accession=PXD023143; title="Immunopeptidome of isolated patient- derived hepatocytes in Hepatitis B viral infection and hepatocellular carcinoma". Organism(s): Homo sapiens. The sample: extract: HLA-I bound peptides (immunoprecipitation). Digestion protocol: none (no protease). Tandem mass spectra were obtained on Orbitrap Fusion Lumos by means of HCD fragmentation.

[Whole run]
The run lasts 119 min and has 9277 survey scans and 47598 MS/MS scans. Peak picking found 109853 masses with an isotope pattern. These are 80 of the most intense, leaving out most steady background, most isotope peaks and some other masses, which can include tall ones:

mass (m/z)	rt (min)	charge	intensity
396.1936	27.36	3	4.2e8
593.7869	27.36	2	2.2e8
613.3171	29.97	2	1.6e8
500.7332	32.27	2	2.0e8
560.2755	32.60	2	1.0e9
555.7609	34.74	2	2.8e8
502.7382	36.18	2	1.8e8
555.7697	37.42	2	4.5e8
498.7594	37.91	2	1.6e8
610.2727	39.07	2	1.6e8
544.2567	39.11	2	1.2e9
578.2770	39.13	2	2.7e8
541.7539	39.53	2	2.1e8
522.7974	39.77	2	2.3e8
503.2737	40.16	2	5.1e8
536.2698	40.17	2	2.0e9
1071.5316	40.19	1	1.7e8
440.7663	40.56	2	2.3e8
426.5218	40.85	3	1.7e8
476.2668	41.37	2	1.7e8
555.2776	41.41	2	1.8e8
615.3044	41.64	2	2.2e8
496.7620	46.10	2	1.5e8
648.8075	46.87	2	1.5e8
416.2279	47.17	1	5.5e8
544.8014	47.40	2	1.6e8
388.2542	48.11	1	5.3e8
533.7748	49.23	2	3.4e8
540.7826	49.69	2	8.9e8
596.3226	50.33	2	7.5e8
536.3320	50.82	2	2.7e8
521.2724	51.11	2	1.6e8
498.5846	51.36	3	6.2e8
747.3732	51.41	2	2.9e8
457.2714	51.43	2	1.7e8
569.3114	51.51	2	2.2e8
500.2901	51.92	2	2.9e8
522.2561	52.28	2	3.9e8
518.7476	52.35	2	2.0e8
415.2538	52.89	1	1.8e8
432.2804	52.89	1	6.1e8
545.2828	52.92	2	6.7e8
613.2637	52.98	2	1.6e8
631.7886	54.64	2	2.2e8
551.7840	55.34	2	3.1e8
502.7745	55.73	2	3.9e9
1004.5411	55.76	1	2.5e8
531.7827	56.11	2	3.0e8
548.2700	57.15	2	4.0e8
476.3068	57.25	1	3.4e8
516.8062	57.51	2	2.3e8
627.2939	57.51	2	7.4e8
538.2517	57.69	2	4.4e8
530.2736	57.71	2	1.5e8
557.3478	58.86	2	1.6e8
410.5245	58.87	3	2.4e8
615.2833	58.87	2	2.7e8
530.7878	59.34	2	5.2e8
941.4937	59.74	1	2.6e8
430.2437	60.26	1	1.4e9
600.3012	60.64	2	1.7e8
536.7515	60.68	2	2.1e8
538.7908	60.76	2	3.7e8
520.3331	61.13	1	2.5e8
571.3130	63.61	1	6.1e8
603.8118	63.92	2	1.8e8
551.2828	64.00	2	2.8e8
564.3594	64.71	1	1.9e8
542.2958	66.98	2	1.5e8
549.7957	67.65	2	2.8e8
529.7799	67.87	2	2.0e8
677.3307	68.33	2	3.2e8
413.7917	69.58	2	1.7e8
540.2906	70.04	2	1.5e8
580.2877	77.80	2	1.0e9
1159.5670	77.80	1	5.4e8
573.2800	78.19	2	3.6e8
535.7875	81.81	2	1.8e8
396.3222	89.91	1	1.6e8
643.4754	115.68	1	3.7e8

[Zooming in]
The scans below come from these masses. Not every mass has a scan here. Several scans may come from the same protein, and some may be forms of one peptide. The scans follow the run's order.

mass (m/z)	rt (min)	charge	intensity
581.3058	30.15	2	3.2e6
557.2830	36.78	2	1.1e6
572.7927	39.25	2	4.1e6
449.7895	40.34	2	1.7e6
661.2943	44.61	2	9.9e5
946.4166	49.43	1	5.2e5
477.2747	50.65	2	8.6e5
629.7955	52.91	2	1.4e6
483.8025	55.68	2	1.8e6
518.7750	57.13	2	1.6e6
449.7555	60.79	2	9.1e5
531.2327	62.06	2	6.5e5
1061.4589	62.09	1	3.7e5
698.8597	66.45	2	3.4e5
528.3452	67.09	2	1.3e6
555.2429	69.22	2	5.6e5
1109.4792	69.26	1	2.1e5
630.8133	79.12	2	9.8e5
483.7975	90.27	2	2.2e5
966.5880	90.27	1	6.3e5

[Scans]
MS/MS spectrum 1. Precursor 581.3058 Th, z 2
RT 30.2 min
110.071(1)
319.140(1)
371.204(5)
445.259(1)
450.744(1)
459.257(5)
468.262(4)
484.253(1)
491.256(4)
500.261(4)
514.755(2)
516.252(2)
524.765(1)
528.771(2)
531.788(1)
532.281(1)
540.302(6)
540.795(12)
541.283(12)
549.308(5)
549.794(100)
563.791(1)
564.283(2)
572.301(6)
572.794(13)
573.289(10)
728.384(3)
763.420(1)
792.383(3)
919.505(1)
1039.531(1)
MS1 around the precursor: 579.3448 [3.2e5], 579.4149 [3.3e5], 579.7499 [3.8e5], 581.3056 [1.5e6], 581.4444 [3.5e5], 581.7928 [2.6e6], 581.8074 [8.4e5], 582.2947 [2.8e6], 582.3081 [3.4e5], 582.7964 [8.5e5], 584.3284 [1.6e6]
Rank 1: QNDLRKM[Oxidation]QL - weak, 60%
From: Splicing factor 1 (SF1, Q15637), if the peptide is right
Ion assignments:
549.308  p-CH4SO++
572.301  p-H2O++
572.794  p-NH3++
919.505  y7

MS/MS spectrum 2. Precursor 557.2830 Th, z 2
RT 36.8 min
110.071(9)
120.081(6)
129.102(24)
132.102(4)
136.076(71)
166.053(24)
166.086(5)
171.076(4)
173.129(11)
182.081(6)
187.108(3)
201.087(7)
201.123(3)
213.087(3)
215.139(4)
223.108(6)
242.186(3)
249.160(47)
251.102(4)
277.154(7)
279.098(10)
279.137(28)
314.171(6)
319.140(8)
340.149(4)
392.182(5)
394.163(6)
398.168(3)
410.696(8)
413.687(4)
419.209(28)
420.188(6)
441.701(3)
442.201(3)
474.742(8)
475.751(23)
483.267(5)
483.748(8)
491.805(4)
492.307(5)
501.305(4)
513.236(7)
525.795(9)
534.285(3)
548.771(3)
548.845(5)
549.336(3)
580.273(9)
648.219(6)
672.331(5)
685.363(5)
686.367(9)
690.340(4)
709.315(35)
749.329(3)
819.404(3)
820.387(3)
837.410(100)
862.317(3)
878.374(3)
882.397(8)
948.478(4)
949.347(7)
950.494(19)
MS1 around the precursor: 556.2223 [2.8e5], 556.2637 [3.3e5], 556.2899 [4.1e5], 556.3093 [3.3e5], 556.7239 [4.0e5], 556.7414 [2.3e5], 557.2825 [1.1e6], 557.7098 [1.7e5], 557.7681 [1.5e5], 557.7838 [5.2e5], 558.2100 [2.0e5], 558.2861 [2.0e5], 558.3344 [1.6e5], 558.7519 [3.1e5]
Rank 1: YLKEREEF - very strong, 98%
From: COX assembly mitochondrial protein homolog (CMC1, Q7Z7K0)
Ion assignments:
120.081  immonium F
136.076  immonium Y
166.086  y1
242.186  LK internal
249.160  a2
277.154  b2
410.696  y6-NH3++
419.209  y6++
474.742  b7++
475.751  y7++
548.771  p-NH3++
580.273  y4
709.315  y5
819.404  y6-H2O
820.387  y6-NH3
837.410  y6
948.478  b7
950.494  y7

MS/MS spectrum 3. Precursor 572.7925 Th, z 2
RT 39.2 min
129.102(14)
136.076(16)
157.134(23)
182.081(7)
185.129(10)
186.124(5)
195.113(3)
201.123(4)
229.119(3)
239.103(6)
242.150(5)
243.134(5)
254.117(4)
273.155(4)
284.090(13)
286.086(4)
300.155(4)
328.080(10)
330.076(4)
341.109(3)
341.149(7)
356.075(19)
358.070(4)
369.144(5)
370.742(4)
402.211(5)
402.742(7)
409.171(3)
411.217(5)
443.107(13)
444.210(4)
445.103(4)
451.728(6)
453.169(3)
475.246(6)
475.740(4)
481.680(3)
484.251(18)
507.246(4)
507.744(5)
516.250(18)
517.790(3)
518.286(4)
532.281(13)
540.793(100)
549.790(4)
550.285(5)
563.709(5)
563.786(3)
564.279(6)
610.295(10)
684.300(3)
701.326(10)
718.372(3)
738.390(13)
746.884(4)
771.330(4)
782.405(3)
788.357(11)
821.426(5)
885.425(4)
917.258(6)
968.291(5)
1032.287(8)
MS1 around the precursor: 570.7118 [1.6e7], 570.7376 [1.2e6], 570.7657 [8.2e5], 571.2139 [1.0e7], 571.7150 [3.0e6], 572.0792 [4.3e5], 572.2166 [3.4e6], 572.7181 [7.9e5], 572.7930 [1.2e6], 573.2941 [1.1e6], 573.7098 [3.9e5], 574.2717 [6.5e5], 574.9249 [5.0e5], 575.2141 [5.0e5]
Rank 1: [Gln->pyro-Glu]-QNDLRKM[Oxidation]QL - strong, 90%
From: Splicing factor 1 (SF1, Q15637)
Ion assignments:
242.150  y2-H2O
243.134  y2-NH3
341.109  b3
370.742  y6-CH4SO++
402.742  y6++
507.246  b8++
507.744  b8++ M+1
540.793  p-CH4SO++
563.786  p-H2O++
564.279  p-NH3++
610.295  b5
738.390  b6
821.426  b7-CH4SO
885.425  b7

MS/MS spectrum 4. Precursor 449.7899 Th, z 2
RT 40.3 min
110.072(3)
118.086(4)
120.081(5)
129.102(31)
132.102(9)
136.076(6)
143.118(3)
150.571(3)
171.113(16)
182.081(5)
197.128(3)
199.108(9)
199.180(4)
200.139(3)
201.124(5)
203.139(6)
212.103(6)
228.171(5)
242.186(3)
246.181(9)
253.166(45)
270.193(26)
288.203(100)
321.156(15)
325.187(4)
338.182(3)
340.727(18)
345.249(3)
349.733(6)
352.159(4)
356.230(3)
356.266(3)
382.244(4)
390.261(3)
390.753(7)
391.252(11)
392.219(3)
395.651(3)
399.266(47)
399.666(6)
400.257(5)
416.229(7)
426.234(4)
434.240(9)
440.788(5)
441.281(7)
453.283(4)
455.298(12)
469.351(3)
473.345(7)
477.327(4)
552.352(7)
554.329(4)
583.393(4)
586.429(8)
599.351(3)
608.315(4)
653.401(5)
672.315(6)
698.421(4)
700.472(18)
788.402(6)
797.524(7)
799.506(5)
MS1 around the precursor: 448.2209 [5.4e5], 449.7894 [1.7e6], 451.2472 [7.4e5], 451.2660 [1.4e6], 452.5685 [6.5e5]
Rank 1: TPNLKVKV - very strong, 99%
From: CLIP-associating protein 1 (CLASP1, Q7Z460)
Ion assignments:
118.086  y1
171.113  a2
199.108  b2
228.171  y2-H2O
246.181  y2
325.187  PNL internal
345.249  y3
356.230  NLK internal
356.266  KVK internal
382.244  b7-H2O++
390.753  y7-NH3++
391.252  b7++
399.266  y7++
426.234  b4
440.788  p-H2O++
441.281  p-NH3++
453.283  PNLK internal
455.298  NLKV internal
469.351  LKVK internal
473.345  y4
552.352  PNLKV internal
554.329  b5
586.429  y5
653.401  b6
700.472  y6
797.524  y7

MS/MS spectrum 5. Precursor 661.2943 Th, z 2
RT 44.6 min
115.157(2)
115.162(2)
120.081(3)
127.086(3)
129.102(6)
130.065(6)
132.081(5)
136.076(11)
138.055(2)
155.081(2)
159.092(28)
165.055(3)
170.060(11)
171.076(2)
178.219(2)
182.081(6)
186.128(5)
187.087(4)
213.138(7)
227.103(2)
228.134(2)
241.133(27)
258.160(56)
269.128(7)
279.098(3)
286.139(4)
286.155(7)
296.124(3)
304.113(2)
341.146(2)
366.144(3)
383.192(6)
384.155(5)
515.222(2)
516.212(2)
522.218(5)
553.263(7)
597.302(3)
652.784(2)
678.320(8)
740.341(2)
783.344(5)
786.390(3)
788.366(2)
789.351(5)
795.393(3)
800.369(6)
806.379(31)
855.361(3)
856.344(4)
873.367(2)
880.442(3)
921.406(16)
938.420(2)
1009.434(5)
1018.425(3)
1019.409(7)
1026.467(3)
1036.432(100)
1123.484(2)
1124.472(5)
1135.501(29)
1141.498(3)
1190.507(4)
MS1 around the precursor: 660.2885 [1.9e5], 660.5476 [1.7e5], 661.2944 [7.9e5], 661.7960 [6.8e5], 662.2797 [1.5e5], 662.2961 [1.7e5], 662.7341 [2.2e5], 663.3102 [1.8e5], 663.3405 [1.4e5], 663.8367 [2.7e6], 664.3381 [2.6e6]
Rank 1: WVDDQRPENY - very strong, 99%
From: Cholinesterase (BCHE, P06276)
Ion assignments:
136.076  immonium Y
159.092  immonium W
182.081  y1
227.103  PE internal
258.160  a2
279.098  y2-NH3
286.155  b2
296.124  y2
341.146  PEN internal
515.222  DDQR internal
516.212  b4
522.218  y4
652.784  p-NH3++
678.320  y5
783.344  b6-NH3
788.366  y6-H2O
789.351  y6-NH3
800.369  b6
806.379  y6
921.406  y7
1009.434  b8-NH3
1018.425  y8-H2O
1019.409  y8-NH3
1026.467  b8
1036.432  y8
1123.484  b9-NH3
1135.501  y9

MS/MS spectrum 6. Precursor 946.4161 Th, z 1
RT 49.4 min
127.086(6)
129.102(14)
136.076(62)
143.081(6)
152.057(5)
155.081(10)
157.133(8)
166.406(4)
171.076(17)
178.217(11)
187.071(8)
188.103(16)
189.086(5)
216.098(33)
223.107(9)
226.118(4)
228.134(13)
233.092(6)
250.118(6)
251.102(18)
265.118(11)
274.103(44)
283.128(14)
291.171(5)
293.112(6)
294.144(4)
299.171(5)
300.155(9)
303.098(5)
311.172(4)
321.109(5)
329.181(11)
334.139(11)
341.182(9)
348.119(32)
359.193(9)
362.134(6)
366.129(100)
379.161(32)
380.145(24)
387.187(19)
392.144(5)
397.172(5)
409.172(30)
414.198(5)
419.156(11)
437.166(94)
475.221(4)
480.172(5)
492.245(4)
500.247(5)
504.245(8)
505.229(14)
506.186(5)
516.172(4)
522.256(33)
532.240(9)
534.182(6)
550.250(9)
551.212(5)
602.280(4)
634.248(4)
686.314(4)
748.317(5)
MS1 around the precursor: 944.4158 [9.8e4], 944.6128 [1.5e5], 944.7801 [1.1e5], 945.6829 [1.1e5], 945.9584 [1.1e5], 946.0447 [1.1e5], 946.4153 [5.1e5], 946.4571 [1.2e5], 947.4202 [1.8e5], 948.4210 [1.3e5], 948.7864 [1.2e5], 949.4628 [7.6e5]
Rank 1: YSDAINTY - very strong, 99%
From: CLIP-associating protein 1 (CLASP1, Q7Z460)
Ion assignments:
136.076  immonium Y
223.107  a2
251.102  b2
265.118  y2-H2O
274.103  SDA internal
283.128  y2
299.171  AIN internal
300.155  DAI internal
311.172  INT-H2O internal
329.181  INT internal
366.129  b3
379.161  y3-H2O
387.187  SDAI internal
397.172  y3
409.172  a4
414.198  DAIN internal
419.156  b4-H2O
437.166  b4
492.245  y4-H2O
522.256  a5
532.240  b5-H2O
550.250  b5
748.317  b7-NH3

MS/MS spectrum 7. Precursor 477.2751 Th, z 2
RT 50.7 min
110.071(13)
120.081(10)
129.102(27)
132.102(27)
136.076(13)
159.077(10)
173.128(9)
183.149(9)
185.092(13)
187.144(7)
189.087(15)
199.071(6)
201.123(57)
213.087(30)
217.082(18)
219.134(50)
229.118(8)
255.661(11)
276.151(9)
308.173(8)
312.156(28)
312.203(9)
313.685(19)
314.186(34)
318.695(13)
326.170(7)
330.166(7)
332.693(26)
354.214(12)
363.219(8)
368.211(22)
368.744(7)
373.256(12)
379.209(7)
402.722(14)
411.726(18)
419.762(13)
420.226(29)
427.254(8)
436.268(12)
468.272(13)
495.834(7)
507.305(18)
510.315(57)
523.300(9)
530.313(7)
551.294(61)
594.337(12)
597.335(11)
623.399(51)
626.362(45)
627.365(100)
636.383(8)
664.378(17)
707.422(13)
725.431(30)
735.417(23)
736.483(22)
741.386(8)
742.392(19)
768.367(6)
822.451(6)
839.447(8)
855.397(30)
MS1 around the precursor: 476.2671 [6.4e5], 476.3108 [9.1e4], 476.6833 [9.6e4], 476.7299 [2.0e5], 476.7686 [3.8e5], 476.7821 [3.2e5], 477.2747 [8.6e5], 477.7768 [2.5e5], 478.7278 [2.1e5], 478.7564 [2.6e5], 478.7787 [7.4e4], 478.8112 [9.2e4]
Rank 1: DLKGHLASL - very strong, 99%
From: E3 ubiquitin-protein ligase MYLIP (MYLIP, Q8WY64)
Ion assignments:
110.071  immonium H
132.102  y1
201.123  a2
219.134  y2
229.118  b2
276.151  b5++
308.173  GHL internal
332.693  b6++
354.214  y7-H2O++
363.219  y7++
368.211  b7++
379.209  GHLA internal
402.722  b8-H2O++
411.726  b8++
419.762  y8++
436.268  LKGH internal
468.272  p-H2O++
523.300  a5
551.294  b5
597.335  y6
636.383  a6
664.378  b6
707.422  y7-H2O
725.431  y7
735.417  b7
822.451  b8

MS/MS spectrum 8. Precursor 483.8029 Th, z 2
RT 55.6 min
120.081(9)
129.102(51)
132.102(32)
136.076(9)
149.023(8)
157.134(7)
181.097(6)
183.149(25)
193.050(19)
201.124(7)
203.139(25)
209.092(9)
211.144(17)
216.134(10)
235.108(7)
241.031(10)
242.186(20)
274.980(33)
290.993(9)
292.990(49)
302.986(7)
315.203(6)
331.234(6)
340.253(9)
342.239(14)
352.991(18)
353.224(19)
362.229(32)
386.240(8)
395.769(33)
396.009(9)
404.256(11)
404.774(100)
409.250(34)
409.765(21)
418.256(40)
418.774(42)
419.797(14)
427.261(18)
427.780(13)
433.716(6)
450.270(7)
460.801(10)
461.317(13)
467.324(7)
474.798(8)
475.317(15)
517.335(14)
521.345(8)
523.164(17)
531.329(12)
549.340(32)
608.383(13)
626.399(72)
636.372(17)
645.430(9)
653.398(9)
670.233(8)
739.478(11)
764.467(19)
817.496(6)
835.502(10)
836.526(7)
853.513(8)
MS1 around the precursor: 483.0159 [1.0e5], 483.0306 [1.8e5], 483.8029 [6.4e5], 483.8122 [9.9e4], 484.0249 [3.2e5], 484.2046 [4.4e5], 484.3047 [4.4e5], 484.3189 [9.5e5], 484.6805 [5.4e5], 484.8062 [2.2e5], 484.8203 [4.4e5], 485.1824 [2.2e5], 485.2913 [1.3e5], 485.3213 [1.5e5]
Rank 1: [Gln->pyro-Glu]-QPLKVSKAL - very strong, 99%
From: Alpha-1-antiproteinase (SERPINA1, P34955, Bos taurus), a common contaminant
Ion assignments:
132.102  y1
181.097  a2
201.124  y4-NH3++
203.139  y2
209.092  b2
315.203  KVS internal
331.234  y3
386.240  VSKA internal
409.250  b8-H2O++
418.256  b8++
450.270  b4
474.798  p-H2O++
517.335  y5
521.345  a5
531.329  b5-H2O
549.340  b5
636.372  b6
645.430  y6
764.467  b7
817.496  b8-H2O
835.502  b8

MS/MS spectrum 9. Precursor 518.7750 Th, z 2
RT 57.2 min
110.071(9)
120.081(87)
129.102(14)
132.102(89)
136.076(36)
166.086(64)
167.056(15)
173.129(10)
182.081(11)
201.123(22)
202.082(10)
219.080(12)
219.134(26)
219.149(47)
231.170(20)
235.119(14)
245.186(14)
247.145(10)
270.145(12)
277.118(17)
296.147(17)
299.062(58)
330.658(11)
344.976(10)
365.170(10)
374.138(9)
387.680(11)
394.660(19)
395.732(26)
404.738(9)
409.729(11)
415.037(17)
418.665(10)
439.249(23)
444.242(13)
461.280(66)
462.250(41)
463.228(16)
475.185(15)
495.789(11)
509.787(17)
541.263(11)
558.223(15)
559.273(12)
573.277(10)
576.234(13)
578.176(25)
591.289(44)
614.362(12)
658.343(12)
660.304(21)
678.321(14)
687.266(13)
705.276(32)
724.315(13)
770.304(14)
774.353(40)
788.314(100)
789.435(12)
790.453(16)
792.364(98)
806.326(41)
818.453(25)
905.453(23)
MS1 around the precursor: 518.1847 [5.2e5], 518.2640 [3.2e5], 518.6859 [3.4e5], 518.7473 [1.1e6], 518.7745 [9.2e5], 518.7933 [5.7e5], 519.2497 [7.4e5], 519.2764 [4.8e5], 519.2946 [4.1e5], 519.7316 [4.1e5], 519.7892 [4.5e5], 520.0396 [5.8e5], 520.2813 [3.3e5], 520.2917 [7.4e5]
Rank 1: HPDLQSNLL - strong, 85%; NSKFNSNLL - very weak, 15%
From: Glutathione hydrolase 7 (GGT7, Q9UJ14)
Ion assignments (first sequence):
110.071  immonium H
132.102  y1
235.119  b2
245.186  y2
296.147  b5++
330.658  b6-H2O++
387.680  b7-H2O++
463.228  b4
541.263  PDLQS internal
573.277  b5-H2O
591.289  b5
660.304  b6-H2O
678.321  b6
774.353  b7-H2O
792.364  b7
905.453  b8

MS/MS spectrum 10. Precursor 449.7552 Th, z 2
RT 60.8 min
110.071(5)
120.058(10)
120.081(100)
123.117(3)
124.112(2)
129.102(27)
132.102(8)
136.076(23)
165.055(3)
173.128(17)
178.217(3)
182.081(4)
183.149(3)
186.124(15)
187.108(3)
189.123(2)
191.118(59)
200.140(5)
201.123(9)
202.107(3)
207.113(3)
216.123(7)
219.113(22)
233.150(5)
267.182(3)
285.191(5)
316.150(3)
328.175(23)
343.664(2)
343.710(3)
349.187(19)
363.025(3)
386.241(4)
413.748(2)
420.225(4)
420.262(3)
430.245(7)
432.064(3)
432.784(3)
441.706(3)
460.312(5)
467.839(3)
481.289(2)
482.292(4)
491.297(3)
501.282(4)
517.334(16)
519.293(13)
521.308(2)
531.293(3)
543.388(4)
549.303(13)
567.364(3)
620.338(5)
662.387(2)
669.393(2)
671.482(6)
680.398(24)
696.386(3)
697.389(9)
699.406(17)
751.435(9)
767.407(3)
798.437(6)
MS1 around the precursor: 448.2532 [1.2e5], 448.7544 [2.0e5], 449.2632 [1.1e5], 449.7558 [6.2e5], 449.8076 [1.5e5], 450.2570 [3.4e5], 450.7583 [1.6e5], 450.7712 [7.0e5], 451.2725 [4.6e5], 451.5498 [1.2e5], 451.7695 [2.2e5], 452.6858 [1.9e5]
Rank 1: FAYGKVTL - very strong, 99%
From: Beta-galactosidase (GLB1, P16278)
Ion assignments:
120.081  immonium F
132.102  y1
136.076  immonium Y
173.128  VT-CO internal
186.124  GK internal
191.118  a2
201.123  VT internal
219.113  b2
233.150  y2
285.191  GKV internal
349.187  YGK internal
386.241  GKVT internal
420.225  AYGK internal
460.312  y4
517.334  y5
662.387  y6-H2O
680.398  y6
751.435  y7
767.407  b7

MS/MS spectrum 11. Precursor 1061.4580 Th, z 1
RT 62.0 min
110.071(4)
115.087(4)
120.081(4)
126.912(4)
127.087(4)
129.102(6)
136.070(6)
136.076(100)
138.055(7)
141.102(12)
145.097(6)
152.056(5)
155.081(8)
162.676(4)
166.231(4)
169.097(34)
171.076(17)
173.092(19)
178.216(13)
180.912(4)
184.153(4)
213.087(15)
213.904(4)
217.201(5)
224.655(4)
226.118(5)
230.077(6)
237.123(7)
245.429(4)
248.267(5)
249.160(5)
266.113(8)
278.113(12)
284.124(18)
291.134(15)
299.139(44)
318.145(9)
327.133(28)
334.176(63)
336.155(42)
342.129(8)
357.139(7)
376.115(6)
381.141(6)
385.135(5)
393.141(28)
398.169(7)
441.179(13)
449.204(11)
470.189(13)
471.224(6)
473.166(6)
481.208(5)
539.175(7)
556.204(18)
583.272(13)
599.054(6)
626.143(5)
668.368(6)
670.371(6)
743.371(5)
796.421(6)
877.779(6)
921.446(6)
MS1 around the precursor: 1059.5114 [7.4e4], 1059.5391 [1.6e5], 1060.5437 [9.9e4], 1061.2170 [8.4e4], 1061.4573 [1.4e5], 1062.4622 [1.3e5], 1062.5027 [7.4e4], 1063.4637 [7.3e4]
Rank 1: TAYYNDPAF - very strong, 98%
From: COX assembly mitochondrial protein homolog (CMC1, Q7Z7K0)
Ion assignments:
120.081  immonium F
136.076  immonium Y
145.097  a2
173.092  b2
237.123  y2
284.124  DPA internal
334.176  y3
336.155  b3
393.141  YND internal
398.169  AYY internal
441.179  YYN internal
449.204  y4
481.208  b4-H2O
556.204  YYND internal

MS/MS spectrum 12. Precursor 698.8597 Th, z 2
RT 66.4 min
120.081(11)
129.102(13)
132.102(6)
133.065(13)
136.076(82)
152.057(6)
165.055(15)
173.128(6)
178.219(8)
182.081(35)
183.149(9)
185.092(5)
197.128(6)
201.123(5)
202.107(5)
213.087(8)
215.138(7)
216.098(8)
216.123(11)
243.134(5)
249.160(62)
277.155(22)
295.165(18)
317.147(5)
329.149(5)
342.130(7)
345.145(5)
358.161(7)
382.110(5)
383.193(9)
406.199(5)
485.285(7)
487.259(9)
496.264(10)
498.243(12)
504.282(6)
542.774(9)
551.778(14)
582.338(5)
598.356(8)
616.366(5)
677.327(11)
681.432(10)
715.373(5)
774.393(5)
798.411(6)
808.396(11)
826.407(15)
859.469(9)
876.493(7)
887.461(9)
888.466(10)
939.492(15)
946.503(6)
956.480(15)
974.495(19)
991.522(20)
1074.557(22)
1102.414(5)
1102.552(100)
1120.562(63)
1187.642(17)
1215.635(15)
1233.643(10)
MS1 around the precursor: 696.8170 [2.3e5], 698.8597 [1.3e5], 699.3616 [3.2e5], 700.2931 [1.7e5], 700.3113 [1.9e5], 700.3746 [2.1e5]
Rank 1: YLEDRPLSQLY - very strong, 99%
From: Lysyl oxidase homolog 4 (LOXL4, Q96JB6)
Ion assignments:
136.076  immonium Y
173.128  LS-CO internal
182.081  y1
201.123  LS internal
215.138  LE-CO internal
216.098  SQ internal
243.134  LE internal
249.160  a2
277.155  b2
295.165  y2
358.161  LED internal
406.199  b3
487.259  y8-H2O++
496.264  y8++
542.774  b9-H2O++
551.778  b9++
677.327  b5
859.469  y7-NH3
876.493  y7
887.461  b7
888.466  b7 M+1
946.503  a8
956.480  b8-H2O
974.495  b8
991.522  y8
1074.557  a9
1102.552  b9
1120.562  y9
1187.642  a10
1215.635  b10
1233.643  y10

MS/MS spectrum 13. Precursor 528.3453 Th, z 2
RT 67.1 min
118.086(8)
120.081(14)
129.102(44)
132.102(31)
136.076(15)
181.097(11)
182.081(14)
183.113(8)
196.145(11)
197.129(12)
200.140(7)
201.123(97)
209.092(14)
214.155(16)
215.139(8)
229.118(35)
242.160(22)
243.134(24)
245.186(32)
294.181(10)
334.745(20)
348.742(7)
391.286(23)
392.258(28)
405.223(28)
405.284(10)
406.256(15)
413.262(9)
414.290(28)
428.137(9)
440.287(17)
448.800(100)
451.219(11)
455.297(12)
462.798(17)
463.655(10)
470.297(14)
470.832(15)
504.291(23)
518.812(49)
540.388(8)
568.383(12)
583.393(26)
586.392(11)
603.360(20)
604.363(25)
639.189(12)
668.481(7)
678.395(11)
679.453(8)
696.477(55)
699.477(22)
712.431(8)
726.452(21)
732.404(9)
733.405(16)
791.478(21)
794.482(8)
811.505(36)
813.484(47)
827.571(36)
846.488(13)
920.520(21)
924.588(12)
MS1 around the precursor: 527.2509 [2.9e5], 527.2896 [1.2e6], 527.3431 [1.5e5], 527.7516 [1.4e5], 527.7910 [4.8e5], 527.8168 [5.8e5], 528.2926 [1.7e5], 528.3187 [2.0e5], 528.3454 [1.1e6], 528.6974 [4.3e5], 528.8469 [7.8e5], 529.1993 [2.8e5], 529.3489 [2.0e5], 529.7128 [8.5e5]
Rank 1: DIKLKNVLL - very strong, 99%
From: Dual serine/threonine and tyrosine protein kinase (DSTYK, Q6XUX3)
Ion assignments:
132.102  y1
201.123  a2
229.118  b2
245.186  y2
406.256  b7++
414.290  y7++
440.287  y4-H2O
455.297  LKNV internal
462.798  b8++
470.297  b4
470.832  y8++
586.392  y5
699.477  y6
712.431  b6
794.482  b7-NH3
811.505  b7
827.571  y7
924.588  b8

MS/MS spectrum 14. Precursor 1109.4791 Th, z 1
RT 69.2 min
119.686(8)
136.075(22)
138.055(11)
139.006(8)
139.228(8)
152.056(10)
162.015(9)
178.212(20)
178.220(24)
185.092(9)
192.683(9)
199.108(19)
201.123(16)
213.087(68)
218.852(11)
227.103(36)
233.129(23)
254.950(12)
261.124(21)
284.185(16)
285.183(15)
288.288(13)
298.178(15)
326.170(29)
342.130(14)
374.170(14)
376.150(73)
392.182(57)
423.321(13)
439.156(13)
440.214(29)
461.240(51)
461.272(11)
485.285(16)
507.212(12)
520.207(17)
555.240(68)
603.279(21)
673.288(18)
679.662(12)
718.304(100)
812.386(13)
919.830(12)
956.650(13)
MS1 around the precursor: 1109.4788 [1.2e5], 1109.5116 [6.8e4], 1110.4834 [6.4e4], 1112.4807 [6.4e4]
Rank 1: YPDINDPEF - very strong, 98%
From: Cyclic nucleotide-gated channel alpha-1 (CNGA1, P29973)
Ion assignments:
136.075  immonium Y
233.129  a2
261.124  b2
326.170  PDI internal
342.130  DPE internal
374.170  y3-H2O
376.150  b3
392.182  y3
440.214  PDIN internal
507.212  y4
555.240  PDIND internal
603.279  b5
718.304  b6

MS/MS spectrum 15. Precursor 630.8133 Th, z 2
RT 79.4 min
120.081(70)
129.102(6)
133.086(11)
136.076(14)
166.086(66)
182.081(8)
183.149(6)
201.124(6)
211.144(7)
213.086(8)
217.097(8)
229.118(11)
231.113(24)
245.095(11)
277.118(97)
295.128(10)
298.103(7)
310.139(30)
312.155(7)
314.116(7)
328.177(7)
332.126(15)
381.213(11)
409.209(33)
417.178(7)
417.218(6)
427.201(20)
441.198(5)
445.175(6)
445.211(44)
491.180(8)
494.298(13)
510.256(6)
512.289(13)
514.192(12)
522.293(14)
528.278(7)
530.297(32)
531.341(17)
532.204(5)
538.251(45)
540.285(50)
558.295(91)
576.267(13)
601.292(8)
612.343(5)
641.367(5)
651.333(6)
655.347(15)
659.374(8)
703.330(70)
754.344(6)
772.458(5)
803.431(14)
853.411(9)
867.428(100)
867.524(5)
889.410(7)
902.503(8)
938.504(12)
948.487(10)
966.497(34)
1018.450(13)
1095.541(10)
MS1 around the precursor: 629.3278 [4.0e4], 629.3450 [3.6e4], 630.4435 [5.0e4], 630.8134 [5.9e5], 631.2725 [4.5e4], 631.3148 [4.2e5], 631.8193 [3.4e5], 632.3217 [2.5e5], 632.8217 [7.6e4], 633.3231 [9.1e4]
Rank 1: IPM[Oxidation]SLPPDVEF - very strong, 99%
From: Alpha-1-antiproteinase (SERPINA1, P34955, Bos taurus), a common contaminant
Ion assignments:
120.081  immonium F
166.086  y1
183.149  a2
201.124  SL internal
211.144  b2
213.086  PD internal
229.118  VE internal
245.095  PM[Oxidation] internal
277.118  y2-H2O
295.128  y2
310.139  PPD internal
312.155  PDV internal
314.116  PM[Oxidation]S-H2O internal
332.126  PM[Oxidation]S internal
381.213  b4-CH4SO
409.209  PPDV internal
417.218  a4
427.201  b4-H2O
441.198  PDVE internal
445.211  b4
494.298  b5-CH4SO
530.297  a5
538.251  PPDVE internal
540.285  b5-H2O
558.295  b5
655.347  b6
703.330  y6
803.431  b8-CH4SO
867.428  b8
902.503  b9-CH4SO
938.504  a9
948.487  b9-H2O
966.497  b9
1095.541  b10

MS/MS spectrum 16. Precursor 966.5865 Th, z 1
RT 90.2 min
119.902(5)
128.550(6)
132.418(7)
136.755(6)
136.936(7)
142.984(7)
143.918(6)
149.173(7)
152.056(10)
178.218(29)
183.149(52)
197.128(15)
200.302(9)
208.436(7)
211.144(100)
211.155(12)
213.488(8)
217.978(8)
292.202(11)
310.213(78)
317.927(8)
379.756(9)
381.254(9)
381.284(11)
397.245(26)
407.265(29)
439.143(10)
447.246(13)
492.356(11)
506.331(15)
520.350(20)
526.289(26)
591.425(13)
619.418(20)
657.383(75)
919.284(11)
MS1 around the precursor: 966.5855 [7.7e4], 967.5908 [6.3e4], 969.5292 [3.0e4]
Rank 1: IPVPIVSEL - very strong, 99%
From: Coagulation factor XIII A chain (F13A1, P00488)
Ion assignments:
183.149  a2
197.128  PV internal
211.144  b2
310.213  b3
397.245  PIVS internal
407.265  b4
447.246  y4
492.356  a5
506.331  PVPIV internal
520.350  b5
526.289  PIVSE internal
591.425  a6
619.418  b6
657.383  y6

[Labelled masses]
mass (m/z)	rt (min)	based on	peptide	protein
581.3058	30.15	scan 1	QNDLRKM[Oxidation]QL (uncertain)	SF1, if the peptide is right
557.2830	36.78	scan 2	YLKEREEF	CMC1
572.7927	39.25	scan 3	[Gln->pyro-Glu]-QNDLRKM[Oxidation]QL	SF1
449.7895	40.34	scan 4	TPNLKVKV	CLASP1
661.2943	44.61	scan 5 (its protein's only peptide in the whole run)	WVDDQRPENY	BCHE (rests on one peptide)
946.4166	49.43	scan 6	YSDAINTY	CLASP1
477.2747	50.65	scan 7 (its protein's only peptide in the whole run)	DLKGHLASL	MYLIP (rests on one peptide)
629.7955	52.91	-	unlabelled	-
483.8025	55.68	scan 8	[Gln->pyro-Glu]-QPLKVSKAL	SERPINA1 of Bos taurus, a contaminant
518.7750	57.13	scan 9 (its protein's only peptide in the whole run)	HPDLQSNLL	GGT7 (rests on one peptide)
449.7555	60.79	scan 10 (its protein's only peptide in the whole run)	FAYGKVTL	GLB1 (rests on one peptide)
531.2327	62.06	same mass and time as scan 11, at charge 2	TAYYNDPAF	CMC1
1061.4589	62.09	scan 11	TAYYNDPAF	CMC1
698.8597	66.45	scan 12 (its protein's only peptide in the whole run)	YLEDRPLSQLY	LOXL4 (rests on one peptide)
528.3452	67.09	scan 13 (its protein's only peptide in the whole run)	DIKLKNVLL	DSTYK (rests on one peptide)
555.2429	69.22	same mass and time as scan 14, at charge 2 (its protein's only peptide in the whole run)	YPDINDPEF	CNGA1 (rests on one peptide)
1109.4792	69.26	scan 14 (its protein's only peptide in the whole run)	YPDINDPEF	CNGA1 (rests on one peptide)
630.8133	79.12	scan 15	IPM[Oxidation]SLPPDVEF	SERPINA1 of Bos taurus, a contaminant
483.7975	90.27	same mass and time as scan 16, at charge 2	IPVPIVSEL	F13A1
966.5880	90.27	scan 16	IPVPIVSEL	F13A1

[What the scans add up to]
- Scans 2 and 11: 2 peptides of COX assembly mitochondrial protein homolog (CMC1, Q7Z7K0). These scans cover residues 65-73 and 81-88 of its 106 residues.
- Scans 4 and 6: 2 peptides of CLIP-associating protein 1 (CLASP1, Q7Z460). These scans cover residues 989-996 and 1269-1276 of its 1538 residues.
- Scans 8 and 15: 2 peptides of Alpha-1-antiproteinase (SERPINA1, P34955, Bos taurus), a common contaminant. These scans cover residues 347-355 and 378-388 of its 416 residues.